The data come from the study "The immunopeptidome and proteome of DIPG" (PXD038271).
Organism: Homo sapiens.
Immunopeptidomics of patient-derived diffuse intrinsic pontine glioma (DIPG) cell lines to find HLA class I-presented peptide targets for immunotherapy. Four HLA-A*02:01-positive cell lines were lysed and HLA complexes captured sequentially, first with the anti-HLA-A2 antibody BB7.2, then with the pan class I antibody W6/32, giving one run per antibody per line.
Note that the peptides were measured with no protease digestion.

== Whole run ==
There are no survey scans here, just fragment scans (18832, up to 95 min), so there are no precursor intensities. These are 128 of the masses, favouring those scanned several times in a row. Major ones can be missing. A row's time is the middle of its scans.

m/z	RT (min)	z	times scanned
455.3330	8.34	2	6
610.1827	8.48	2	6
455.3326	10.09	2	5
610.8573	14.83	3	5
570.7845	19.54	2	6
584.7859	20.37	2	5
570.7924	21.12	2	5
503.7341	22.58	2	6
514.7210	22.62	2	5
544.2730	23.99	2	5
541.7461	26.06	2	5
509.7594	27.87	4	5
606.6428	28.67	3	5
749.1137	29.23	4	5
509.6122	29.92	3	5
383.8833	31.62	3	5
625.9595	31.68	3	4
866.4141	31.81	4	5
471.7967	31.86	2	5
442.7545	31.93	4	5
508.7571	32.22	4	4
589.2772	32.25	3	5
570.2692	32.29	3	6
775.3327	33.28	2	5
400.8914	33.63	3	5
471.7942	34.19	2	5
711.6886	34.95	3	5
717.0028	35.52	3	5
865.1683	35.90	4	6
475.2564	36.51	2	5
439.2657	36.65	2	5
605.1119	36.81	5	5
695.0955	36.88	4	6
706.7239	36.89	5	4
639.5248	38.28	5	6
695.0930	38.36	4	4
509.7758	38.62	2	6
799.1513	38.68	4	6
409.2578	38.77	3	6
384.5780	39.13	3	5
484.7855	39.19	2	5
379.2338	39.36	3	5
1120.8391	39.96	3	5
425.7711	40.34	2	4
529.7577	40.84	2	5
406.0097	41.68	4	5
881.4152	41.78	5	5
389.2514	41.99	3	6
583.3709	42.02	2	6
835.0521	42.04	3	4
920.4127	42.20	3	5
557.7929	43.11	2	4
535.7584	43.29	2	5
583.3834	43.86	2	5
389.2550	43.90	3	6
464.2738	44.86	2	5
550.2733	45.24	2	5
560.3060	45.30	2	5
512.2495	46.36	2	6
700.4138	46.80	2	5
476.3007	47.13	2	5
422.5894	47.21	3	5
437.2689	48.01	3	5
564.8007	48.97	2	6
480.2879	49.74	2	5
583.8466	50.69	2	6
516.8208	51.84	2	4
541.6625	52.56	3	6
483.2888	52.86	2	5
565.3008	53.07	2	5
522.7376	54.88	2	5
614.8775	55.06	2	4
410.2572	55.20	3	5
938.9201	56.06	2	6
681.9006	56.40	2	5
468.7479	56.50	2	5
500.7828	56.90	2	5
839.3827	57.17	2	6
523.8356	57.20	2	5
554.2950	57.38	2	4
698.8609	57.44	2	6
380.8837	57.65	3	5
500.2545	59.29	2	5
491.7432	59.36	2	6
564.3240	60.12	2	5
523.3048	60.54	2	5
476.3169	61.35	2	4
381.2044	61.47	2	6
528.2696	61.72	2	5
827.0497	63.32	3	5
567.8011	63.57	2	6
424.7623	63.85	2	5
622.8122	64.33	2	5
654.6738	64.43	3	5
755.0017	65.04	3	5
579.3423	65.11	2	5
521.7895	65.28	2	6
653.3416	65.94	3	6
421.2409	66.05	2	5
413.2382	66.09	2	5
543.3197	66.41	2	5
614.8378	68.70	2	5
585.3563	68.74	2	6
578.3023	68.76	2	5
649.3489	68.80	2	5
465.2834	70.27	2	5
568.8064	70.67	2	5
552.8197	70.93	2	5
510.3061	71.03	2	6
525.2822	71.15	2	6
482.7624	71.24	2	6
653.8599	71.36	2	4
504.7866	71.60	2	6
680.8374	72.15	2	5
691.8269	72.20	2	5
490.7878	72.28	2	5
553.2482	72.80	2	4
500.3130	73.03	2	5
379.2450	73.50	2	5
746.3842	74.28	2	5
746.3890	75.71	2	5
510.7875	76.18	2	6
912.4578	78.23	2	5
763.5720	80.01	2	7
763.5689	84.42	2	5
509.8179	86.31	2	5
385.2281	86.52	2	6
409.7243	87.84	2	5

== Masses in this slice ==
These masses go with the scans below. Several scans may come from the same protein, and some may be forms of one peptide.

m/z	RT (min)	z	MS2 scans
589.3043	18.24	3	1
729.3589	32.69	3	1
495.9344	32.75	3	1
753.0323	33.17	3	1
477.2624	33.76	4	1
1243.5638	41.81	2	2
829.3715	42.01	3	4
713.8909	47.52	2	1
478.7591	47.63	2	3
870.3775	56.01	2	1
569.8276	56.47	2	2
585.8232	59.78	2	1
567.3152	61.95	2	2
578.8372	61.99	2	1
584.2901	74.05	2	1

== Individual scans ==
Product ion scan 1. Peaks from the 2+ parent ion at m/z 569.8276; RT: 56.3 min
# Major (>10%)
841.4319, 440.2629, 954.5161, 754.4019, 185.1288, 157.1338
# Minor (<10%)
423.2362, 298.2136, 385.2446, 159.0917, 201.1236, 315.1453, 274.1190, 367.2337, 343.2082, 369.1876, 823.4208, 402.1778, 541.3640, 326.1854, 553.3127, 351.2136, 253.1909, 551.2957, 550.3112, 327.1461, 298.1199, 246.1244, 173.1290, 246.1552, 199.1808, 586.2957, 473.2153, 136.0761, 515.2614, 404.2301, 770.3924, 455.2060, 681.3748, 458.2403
Peaks accounted for: 246.1552 y2, 343.2082 y3, 440.2629 y4, 754.4019 y6, 841.4319 y7, 954.5161 y8, 185.1288 b2, 298.2136 b3, 385.2446 b4, 326.1854 y3-NH3, 423.2362 y4-NH3, 551.2957 y5-NH3, 369.1876 y6-NH3²⁺, 823.4208 y7-H2O, 367.2337 b4-H2O, 553.3127 b5-H2O, 681.3748 b6-H2O, 157.1338 a2, 173.1290 int. IS-CO, 201.1236 int. IS, 246.1244 int. SW-CO, 274.1190 int. SW, 315.1453 int. WQ, 351.2136 int. PPR, 402.1778 int. SWQ, 515.2614 int. ISWQ, 159.0917 imm(W)
Proposed peptide: ALISWQPPRA
Estimated confidence: firm, 99%
Source protein: Tenascin-R (TNR, Q92752)

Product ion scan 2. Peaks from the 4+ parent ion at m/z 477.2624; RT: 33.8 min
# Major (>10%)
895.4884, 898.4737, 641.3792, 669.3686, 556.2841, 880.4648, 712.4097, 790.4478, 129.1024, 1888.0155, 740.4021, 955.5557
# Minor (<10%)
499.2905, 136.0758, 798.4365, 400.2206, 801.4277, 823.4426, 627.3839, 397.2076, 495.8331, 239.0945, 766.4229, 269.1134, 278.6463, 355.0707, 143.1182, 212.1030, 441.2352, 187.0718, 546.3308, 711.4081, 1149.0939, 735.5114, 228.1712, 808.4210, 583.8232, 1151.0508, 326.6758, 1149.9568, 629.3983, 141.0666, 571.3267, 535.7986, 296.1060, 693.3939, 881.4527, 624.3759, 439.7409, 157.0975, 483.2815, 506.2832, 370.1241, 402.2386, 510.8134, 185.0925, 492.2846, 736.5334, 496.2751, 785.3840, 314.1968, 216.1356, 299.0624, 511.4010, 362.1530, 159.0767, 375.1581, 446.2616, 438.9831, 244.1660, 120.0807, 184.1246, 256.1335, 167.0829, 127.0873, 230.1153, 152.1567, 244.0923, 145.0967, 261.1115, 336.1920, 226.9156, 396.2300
Peaks accounted for: 269.1134 y2, 397.2076 y3, 496.2751 y4, 624.3759 y5, 711.4081 y6, 798.4365 y7, 895.4884 y8, 583.8232 y11²⁺, 185.0925 b2, 556.2841 b5, 278.6463 b5²⁺, 669.3686 b6, 740.4021 b7, 898.4737 b9, 506.2832 b10²⁺, 693.3939 y6-H2O, 167.0829 b2-H2O, 326.6758 b6-NH3²⁺, 823.4426 b8-H2O, 880.4648 b9-H2O, 881.4527 b9-NH3, 157.0975 a2, 712.4097 a7, 141.0666 int. TG-H2O, 159.0767 int. TG, 212.1030 int. ATG-H2O, 216.1356 int. SK, 228.1712 int. KV, 230.1153 int. ATG, 400.2206 int. TNLA, 499.2905 int. PSSKV, 627.3839 int. PSSKVK, 136.0758 imm(Y)
Proposed peptide: PSRTNLATGIPSSKVKYS
Estimated confidence: firm, 99%
Source protein: Transmembrane protein 230 (TMEM230, Q96A57)

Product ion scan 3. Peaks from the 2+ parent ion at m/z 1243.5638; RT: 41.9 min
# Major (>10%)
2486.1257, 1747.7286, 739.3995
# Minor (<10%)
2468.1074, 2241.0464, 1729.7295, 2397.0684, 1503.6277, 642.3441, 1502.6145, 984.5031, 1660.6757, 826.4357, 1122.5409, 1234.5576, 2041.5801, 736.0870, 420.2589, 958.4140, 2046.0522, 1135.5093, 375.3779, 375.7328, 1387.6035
Peaks accounted for: 642.3441 y6, 739.3995 y7, 826.4357 y8, 984.5031 y10, 958.4140 b8, 1387.6035 b13, 1502.6145 b14, 1660.6757 b16, 1747.7286 b17, 2397.0684 b23, 1729.7295 b17-H2O, 1234.5576 prec-H2O²⁺, 2486.1257 prec, 420.2589 int. PPPK, 1503.6277 b14 M+1
Proposed peptide: (+42.01)-SDEREVAEAATGEDASSPPPKTEA
Estimated confidence: good, 90%
Source protein: Synaptic vesicle membrane protein VAT-1 homolog (VAT1, Q99536)

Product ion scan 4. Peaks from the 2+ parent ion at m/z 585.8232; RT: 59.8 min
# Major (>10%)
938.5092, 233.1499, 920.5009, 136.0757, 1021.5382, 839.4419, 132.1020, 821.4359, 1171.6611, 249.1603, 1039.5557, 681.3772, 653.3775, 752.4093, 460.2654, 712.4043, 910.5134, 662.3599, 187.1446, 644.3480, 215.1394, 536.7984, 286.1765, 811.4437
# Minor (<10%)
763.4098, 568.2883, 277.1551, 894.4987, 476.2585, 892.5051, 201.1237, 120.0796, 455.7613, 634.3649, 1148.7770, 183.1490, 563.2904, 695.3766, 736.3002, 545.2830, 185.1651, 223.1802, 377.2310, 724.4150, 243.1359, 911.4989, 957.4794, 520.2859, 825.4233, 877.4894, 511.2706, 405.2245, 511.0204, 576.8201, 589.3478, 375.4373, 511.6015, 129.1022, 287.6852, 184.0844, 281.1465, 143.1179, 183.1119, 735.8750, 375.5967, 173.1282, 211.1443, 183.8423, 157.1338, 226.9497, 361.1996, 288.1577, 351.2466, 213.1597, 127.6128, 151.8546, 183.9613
Peaks accounted for: 132.1020 y1, 233.1499 y2, 894.4987 y9, 277.1551 b2, 568.2883 b5, 681.3772 b6, 752.4093 b7, 839.4419 b8, 938.5092 b9, 1039.5557 b10, 520.2859 b10²⁺, 215.1394 y2-H2O, 821.4359 b8-H2O, 920.5009 b9-H2O, 1021.5382 b10-H2O, 249.1603 a2, 653.3775 a6, 724.4150 a7, 811.4437 a8, 910.5134 a9, 576.8201 prec-H2O²⁺, 173.1282 int. VT-CO, 183.1119 int. VT-H2O, 201.1237 int. VT, 288.1577 int. SVT, 405.2245 int. LGPH, 136.0757 imm(Y)
Proposed peptide: YLGPHIASVTL
Estimated confidence: firm, 99%
Source protein: Vacuole membrane protein 1 (VMP1, Q96GC9)

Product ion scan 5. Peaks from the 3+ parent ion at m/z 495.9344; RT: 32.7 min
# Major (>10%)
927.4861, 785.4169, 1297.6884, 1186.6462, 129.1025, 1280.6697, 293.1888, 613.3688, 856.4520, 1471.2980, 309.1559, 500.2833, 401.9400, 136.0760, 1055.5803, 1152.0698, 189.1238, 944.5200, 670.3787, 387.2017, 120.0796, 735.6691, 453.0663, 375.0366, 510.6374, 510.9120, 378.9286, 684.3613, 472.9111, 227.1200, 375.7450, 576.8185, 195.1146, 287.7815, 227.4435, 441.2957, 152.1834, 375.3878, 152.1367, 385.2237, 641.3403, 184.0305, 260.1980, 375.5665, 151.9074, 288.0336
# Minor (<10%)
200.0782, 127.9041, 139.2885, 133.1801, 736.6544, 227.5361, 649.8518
Peaks accounted for: 189.1238 y2, 387.2017 b3, 500.2833 b4, 613.3688 b5, 785.4169 b7, 856.4520 b8, 927.4861 b9, 1055.5803 b10, 1297.6884 b12, 684.3613 y7-NH3, 1280.6697 b12-NH3
Proposed peptide: TERLIGDAAKNQVA
Estimated confidence: firm, 99%
Source protein: Heat shock cognate 71 kDa protein (HSPA8, P11142) (or a close relative)

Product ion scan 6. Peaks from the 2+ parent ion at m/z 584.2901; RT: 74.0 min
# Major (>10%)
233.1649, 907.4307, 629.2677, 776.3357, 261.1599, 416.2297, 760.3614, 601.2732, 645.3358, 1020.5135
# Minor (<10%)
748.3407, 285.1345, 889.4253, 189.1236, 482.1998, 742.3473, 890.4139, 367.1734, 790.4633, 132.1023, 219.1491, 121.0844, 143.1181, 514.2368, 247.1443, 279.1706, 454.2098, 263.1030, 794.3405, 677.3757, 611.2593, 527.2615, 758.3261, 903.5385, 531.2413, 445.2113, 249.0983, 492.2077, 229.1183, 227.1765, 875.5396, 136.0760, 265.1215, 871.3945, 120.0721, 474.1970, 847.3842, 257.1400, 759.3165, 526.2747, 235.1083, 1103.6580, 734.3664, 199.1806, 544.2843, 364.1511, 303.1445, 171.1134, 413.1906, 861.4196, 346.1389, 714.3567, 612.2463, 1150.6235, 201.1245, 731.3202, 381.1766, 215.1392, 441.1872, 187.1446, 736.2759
Peaks accounted for: 132.1023 y1, 279.1706 y2, 416.2297 y3, 544.2843 y4, 645.3358 y5, 760.3614 y6, 907.4307 y7, 1020.5135 y8, 261.1599 b2, 889.4253 b7, 445.2113 b7²⁺, 526.2747 y4-H2O, 527.2615 y4-NH3, 742.3473 y6-H2O, 890.4139 y7-NH3, 233.1649 a2, 861.4196 a7, 235.1083 int. FD-CO, 257.1400 int. HF-CO, 263.1030 int. FD, 285.1345 int. HF, 346.1389 int. FDT-H2O, 364.1511 int. FDT, 367.1734 int. TQH, 413.1906 int. QHF, 482.1998 int. DTQH, 492.2077 int. FDTQ
Proposed peptide: FLFDTQHFI
Estimated confidence: firm, 99%
Source protein: HEAT repeat-containing protein 1 (HEATR1, Q9H583)

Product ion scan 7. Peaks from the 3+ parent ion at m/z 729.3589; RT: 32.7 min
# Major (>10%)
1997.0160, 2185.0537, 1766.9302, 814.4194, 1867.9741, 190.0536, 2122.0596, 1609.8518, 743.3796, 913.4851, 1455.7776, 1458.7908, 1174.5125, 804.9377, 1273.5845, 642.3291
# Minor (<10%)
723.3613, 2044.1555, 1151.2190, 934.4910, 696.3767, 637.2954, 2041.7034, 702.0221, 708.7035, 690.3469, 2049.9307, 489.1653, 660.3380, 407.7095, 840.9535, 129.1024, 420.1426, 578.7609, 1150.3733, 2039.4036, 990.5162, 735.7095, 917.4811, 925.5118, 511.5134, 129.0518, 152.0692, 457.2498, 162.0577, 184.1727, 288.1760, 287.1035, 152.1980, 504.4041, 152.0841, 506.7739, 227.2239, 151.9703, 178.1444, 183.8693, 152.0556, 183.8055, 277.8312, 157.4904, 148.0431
Peaks accounted for: 642.3291 y6, 743.3796 y7, 814.4194 y8, 407.7095 y8²⁺, 913.4851 y9, 457.2498 y9²⁺, 506.7739 y10²⁺, 804.9377 y16²⁺, 1766.9302 y18, 1867.9741 y19, 934.4910 y19²⁺, 1997.0160 y20, 190.0536 b1, 420.1426 b3, 1174.5125 b11, 1273.5845 b12, 637.2954 b12²⁺, 489.1653 b4-H2O, 578.7609 b11-H2O²⁺, 162.0577 a1, 723.3613 prec-H2O³⁺
Proposed peptide: (+42.01)-M(+15.99)ETSAPRAGSQVVATTARHSA
Estimated confidence: good, 90%
Source protein: FUN14 domain-containing protein 2 (FUNDC2, Q9BWH2)

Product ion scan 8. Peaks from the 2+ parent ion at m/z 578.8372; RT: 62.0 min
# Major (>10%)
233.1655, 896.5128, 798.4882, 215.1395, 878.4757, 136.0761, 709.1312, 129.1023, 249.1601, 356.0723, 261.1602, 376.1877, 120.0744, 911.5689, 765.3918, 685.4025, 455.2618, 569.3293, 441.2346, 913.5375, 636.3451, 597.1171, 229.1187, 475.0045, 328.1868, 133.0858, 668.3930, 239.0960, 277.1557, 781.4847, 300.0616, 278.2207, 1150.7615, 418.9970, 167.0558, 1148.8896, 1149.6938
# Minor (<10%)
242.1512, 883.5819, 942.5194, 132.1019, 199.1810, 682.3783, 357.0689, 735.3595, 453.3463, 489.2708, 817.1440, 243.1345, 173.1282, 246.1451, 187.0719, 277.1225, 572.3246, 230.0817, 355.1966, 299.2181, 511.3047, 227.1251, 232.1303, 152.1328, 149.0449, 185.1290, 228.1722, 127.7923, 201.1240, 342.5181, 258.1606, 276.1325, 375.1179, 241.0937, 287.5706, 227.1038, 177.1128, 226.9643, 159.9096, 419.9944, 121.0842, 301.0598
Peaks accounted for: 215.1395 y2, 441.2346 y4, 569.3293 y5, 668.3930 y6, 781.4847 y7, 896.5128 y8, 261.1602 b2, 376.1877 b3, 489.2708 b4, 233.1655 a2, 328.1868 int. DLV, 355.1966 int. KPE
Proposed peptide: FLDLVKPEPV
Estimated confidence: firm, 99%
Source protein: Very-long-chain (3R)-3-hydroxyacyl-CoA dehydratase 3 (HACD3, Q9P035)

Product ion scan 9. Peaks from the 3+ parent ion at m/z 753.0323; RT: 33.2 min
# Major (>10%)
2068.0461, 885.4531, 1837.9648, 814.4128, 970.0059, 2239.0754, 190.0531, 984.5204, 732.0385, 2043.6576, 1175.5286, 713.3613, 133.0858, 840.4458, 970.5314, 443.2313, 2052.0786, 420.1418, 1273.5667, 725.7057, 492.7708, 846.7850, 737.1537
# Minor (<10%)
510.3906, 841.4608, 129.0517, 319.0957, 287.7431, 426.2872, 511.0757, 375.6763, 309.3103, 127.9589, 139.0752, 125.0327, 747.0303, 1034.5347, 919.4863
Compared with scan 7, the neutral mass is about 71.02 Da heavier. The peaks in common include scan 7's b1, b3 and b12. Moved by the same mass, divided by the ion's charge: that scan's y6 to 713.3613 (y7 here), y7 to 814.4128 (y8 here), y8 to 885.4531 (y9 here), y8²⁺ to 443.2313 (y9²⁺ here), y9 to 984.5204 (y10 here).
Peaks accounted for: 713.3613 y7, 814.4128 y8, 885.4531 y9, 443.2313 y9²⁺, 984.5204 y10, 492.7708 y10²⁺, 840.4458 y17²⁺, 1837.9648 y19, 919.4863 y19²⁺, 970.0059 y20²⁺, 2068.0461 y21, 1034.5347 y21²⁺, 190.0531 b1, 319.0957 b2, 420.1418 b3, 1273.5667 b12, 747.0303 prec-H2O³⁺
Proposed peptide: (+42.01)-M(+15.99)ETSAPRAGSQVVATTARHSAA
Estimated confidence: good, 90%
Source protein: FUN14 domain-containing protein 2 (FUNDC2, Q9BWH2)

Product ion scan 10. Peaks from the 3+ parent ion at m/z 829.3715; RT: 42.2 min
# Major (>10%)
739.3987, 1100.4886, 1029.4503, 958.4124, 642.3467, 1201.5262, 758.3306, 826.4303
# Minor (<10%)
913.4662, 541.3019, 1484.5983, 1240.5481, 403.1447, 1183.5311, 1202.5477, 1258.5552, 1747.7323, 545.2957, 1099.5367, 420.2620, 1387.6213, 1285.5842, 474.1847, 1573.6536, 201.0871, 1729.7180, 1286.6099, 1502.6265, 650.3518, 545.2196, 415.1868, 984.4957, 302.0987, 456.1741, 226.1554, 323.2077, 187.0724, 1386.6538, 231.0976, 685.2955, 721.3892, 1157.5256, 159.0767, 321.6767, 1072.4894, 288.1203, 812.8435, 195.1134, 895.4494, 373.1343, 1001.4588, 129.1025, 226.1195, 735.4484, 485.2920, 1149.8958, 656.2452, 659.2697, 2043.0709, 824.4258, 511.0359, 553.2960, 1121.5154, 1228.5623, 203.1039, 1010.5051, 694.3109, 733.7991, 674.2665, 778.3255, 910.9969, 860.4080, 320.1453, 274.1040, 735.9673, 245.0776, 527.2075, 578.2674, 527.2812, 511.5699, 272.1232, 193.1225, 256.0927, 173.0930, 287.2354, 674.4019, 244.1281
The same neutral mass as scan 3, at another charge and at about the same time. The peaks in common include scan 3's b8, b13, b14, b17, y6, y7, y8 and y10.
Peaks accounted for: 320.1453 y3, 545.2957 y5, 642.3467 y6, 321.6767 y6²⁺, 739.3987 y7, 826.4303 y8, 913.4662 y9, 984.4957 y10, 1099.5367 y11, 1228.5623 y12, 1285.5842 y13, 1386.6538 y14, 1121.5154 y22²⁺, 245.0776 b2, 659.2697 b5, 758.3306 b6, 415.1868 b7²⁺, 958.4124 b8, 1029.4503 b9, 1100.4886 b10, 1201.5262 b11, 1258.5552 b12, 1387.6213 b13, 694.3109 b13²⁺, 1502.6265 b14, 1573.6536 b15, 1747.7323 b17, 201.0871 y2-H2O, 527.2812 y5-H2O, 721.3892 y7-H2O, 895.4494 y9-H2O, 1183.5311 b11-H2O, 1240.5481 b12-H2O, 685.2955 b13-H2O²⁺, 1484.5983 b14-H2O, 778.3255 b15-H2O²⁺, 1729.7180 b17-H2O, 1001.4588 a9, 1072.4894 a10, 159.0767 int. TG, 173.0930 int. AT, 187.0724 int. GE, 195.1134 int. PP, 203.1039 int. TE-CO, 226.1195 int. AAT-H2O, 226.1554 int. PK, 231.0976 int. TE, 244.1281 int. AAT, 256.0927 int. DAS-H2O, 272.1232 int. AEA, 274.1040 int. DAS, 288.1203 int. TGE, 302.0987 int. GED, 323.2077 int. PPK, 373.1343 int. GEDA, 403.1447 int. TGED, 420.2620 int. PPPK, 553.2960 int. PPKTE, 650.3518 int. PPPKTE
Proposed peptide: (+42.01)-SDEREVAEAATGEDASSPPPKTEA
Estimated confidence: firm, 99%
Source protein: Synaptic vesicle membrane protein VAT-1 homolog (VAT1, Q99536)

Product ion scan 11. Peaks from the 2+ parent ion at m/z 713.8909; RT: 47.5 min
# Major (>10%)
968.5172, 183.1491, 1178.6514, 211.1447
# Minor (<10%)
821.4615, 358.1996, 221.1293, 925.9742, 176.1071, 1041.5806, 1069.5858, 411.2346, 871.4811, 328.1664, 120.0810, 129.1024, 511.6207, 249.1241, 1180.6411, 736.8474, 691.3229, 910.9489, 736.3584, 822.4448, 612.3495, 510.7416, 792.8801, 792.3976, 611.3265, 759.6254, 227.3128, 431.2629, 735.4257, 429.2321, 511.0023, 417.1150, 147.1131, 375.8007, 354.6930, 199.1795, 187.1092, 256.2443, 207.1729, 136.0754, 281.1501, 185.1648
Peaks accounted for: 358.1996 y3, 429.2321 y4, 968.5172 y9, 1178.6514 y11, 249.1241 b2, 1069.5858 b10, 328.1664 b3-H2O, 221.1293 a2, 1041.5806 a10, 183.1491 int. PI-CO, 211.1447 int. PI, 611.3265 int. PARSQA, 120.0810 imm(F)
Proposed peptide: FTPIPARSQAPLE
Estimated confidence: good, 90%
Source protein: Nuclear mitotic apparatus protein 1 (NUMA1, Q14980)

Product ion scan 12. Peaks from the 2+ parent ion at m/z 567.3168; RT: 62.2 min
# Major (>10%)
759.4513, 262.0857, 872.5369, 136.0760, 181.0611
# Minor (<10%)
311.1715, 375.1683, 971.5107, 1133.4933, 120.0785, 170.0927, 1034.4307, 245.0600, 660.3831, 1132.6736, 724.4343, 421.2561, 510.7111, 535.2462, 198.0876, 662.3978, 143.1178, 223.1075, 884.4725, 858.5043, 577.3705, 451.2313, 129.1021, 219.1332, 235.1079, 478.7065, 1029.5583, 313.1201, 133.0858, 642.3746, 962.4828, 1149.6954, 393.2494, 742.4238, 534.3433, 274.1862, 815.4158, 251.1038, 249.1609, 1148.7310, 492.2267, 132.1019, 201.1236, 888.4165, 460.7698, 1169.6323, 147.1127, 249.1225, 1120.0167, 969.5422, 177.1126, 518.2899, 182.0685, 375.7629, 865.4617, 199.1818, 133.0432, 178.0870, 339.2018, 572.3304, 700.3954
Peaks accounted for: 274.1862 y2, 421.2561 y3, 534.3433 y4, 662.3978 y5, 759.4513 y6, 872.5369 y7, 262.0857 b2, 375.1683 b3, 742.4238 y6-NH3, 198.0876 b2-CH4SO, 245.0600 b2-NH3, 311.1715 b3-CH4SO, 339.2018 int. LPQ, 642.3746 int. PQIFR, 120.0785 imm(F)
Proposed peptide: NM(+15.99)LPQIFRV
Estimated confidence: firm, 99%
Source protein: Ferry endosomal RAB5 effector complex subunit 3 (FERRY3, Q9NQ89)

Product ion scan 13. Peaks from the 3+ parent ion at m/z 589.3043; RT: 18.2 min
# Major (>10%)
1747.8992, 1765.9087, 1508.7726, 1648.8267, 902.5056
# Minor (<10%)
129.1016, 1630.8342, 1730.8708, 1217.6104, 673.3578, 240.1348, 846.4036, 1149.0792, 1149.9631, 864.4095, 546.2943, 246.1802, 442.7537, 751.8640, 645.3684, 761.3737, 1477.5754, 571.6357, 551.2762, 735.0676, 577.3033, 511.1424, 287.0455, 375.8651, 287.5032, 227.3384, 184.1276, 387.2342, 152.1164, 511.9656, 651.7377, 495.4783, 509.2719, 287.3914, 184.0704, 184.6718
Peaks accounted for: 246.1802 y2, 645.3684 y5, 387.2342 y6²⁺, 902.5056 y7, 509.2719 y8²⁺, 1217.6104 y10, 673.3578 y11²⁺, 1508.7726 y12, 546.2943 y13³⁺, 864.4095 b7, 1648.8267 b13, 442.7537 y7-H2O²⁺, 240.1348 b2-H2O, 846.4036 b7-H2O, 751.8640 b12-H2O²⁺, 1765.9087 prec
Proposed peptide: EKYKAEDEKQRDKV
Estimated confidence: firm, 99%
Source protein: Heat shock cognate 71 kDa protein (HSPA8, P11142)

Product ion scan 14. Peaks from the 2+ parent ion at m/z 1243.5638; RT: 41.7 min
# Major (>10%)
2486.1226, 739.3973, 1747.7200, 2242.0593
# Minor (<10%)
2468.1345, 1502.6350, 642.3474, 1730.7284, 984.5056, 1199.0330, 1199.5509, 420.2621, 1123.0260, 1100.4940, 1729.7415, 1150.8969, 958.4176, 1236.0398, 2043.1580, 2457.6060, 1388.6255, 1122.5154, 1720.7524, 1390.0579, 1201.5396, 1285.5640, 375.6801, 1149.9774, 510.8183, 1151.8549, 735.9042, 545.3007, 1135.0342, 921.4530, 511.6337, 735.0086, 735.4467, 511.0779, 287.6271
The same precursor as scan 3 and at about the same time. Shared peaks include that scan's b8, b14, b17, y6, y7 and y10.
Peaks accounted for: 545.3007 y5, 642.3474 y6, 739.3973 y7, 984.5056 y10, 2242.0593 y22, 958.4176 b8, 1100.4940 b10, 1201.5396 b11, 1502.6350 b14, 1747.7200 b17, 1199.0330 b23²⁺, 1729.7415 b17-H2O, 1730.7284 b17-NH3, 2486.1226 prec, 420.2621 int. PPPK
Proposed peptide: (+42.01)-SDEREVAEAATGEDASSPPPKTEA
Estimated confidence: good, 90%
Source protein: Synaptic vesicle membrane protein VAT-1 homolog (VAT1, Q99536)

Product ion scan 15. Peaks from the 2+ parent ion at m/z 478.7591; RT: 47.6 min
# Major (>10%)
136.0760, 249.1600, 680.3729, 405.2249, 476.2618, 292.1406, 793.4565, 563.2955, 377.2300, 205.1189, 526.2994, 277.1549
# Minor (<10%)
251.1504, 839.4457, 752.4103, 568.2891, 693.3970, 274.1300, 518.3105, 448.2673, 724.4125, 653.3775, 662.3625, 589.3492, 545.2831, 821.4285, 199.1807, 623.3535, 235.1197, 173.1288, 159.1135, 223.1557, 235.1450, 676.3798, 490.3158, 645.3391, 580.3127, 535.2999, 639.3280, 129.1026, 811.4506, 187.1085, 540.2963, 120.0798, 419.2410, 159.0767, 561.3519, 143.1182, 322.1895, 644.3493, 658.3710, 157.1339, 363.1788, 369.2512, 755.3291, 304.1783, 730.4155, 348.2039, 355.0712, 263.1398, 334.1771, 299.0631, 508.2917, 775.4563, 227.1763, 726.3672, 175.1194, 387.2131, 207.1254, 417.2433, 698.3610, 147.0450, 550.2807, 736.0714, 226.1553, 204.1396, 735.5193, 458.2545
Compared with scan 4, the neutral mass is about 214.13 Da lighter. The peaks in common include scan 4's b2, b5, b7 and b8. Shifted by that mass: scan 4's y9 to 680.3729 (y7 here).
Peaks accounted for: 205.1189 y2, 526.2994 y5, 623.3535 y6, 680.3729 y7, 793.4565 y8, 277.1549 b2, 334.1771 b3, 568.2891 b5, 752.4103 b7, 839.4457 b8, 187.1085 y2-H2O, 508.2917 y5-H2O, 662.3625 y7-H2O, 550.2807 b5-H2O, 821.4285 b8-H2O, 249.1600 a2, 540.2963 a5, 724.4125 a7, 811.4506 a8, 159.0767 int. AS, 207.1254 int. PH-CO, 223.1557 int. HI-CO, 235.1197 int. PH, 251.1504 int. HI, 292.1406 int. GPH, 322.1895 int. HIA, 348.2039 int. PHI, 405.2249 int. LGPH, 419.2410 int. PHIA, 136.0760 imm(Y)
Proposed peptide: YLGPHIASV
Estimated confidence: firm, 99%
Source protein: Vacuole membrane protein 1 (VMP1, Q96GC9)

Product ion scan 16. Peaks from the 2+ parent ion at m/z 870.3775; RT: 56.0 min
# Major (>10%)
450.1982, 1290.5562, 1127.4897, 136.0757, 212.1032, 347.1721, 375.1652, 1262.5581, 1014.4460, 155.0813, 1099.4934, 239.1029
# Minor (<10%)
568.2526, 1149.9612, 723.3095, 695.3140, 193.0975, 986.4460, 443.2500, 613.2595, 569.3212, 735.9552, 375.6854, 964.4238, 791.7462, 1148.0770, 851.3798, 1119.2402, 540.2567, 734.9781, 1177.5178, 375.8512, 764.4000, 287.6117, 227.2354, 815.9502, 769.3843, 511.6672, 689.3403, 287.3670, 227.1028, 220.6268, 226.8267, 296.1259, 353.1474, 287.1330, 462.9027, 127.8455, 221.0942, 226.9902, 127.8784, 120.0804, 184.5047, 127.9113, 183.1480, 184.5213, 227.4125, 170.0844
Peaks accounted for: 239.1029 y2, 296.1259 y3, 353.1474 y4, 450.1982 y5, 613.2595 y6, 568.2526 b5, 964.4238 b11, 1127.4897 b12, 1290.5562 b13, 221.0942 y2-H2O, 540.2567 a5, 1099.4934 a12, 1262.5581 a13, 155.0813 int. PG, 212.1032 int. PGG, 375.1652 int. YPGG, 136.0757 imm(Y)
Proposed peptide: (+42.01)-AYPGHPGAGGGYYPGGYG
Estimated confidence: good, 90%
Source protein: Sorcin (SRI, P30626)

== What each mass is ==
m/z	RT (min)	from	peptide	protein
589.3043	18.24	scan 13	EKYKAEDEKQRDKV	HSPA8
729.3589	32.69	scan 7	(+42.01)-M(+15.99)ETSAPRAGSQVVATTARHSA	FUNDC2
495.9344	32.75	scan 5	TERLIGDAAKNQVA	HSPA8 (or a close relative)
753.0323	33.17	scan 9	(+42.01)-M(+15.99)ETSAPRAGSQVVATTARHSAA	FUNDC2
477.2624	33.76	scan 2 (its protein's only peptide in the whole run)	PSRTNLATGIPSSKVKYS	TMEM230 (rests on one peptide)
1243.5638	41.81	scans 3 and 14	(+42.01)-SDEREVAEAATGEDASSPPPKTEA	VAT1
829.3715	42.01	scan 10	(+42.01)-SDEREVAEAATGEDASSPPPKTEA	VAT1
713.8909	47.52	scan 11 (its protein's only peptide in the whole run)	FTPIPARSQAPLE	NUMA1 (rests on one peptide)
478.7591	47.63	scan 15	YLGPHIASV	VMP1
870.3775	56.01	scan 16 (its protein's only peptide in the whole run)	(+42.01)-AYPGHPGAGGGYYPGGYG	SRI (rests on one peptide)
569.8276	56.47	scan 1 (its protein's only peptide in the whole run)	ALISWQPPRA	TNR (rests on one peptide)
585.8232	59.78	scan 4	YLGPHIASVTL	VMP1
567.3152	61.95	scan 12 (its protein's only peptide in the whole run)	NM(+15.99)LPQIFRV	FERRY3 (rests on one peptide)
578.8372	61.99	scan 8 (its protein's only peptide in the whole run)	FLDLVKPEPV	HACD3 (rests on one peptide)
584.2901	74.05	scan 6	FLFDTQHFI	HEATR1

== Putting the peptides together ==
- Scans 4 and 15: 2 peptides of Vacuole membrane protein 1 (VMP1, Q96GC9). These scans cover residues 137-147 of its 406 residues.
- Scans 5 and 13: 2 peptides of Heat shock cognate 71 kDa protein (HSPA8, P11142). These scans cover residues 47-60 and 523-536 of its 646 residues. 1 of the peptides could also come from a close relative.
- Scans 7 and 9: 2 peptides of FUN14 domain-containing protein 2 (FUNDC2, Q9BWH2). These scans cover residues 1-22 of its 189 residues.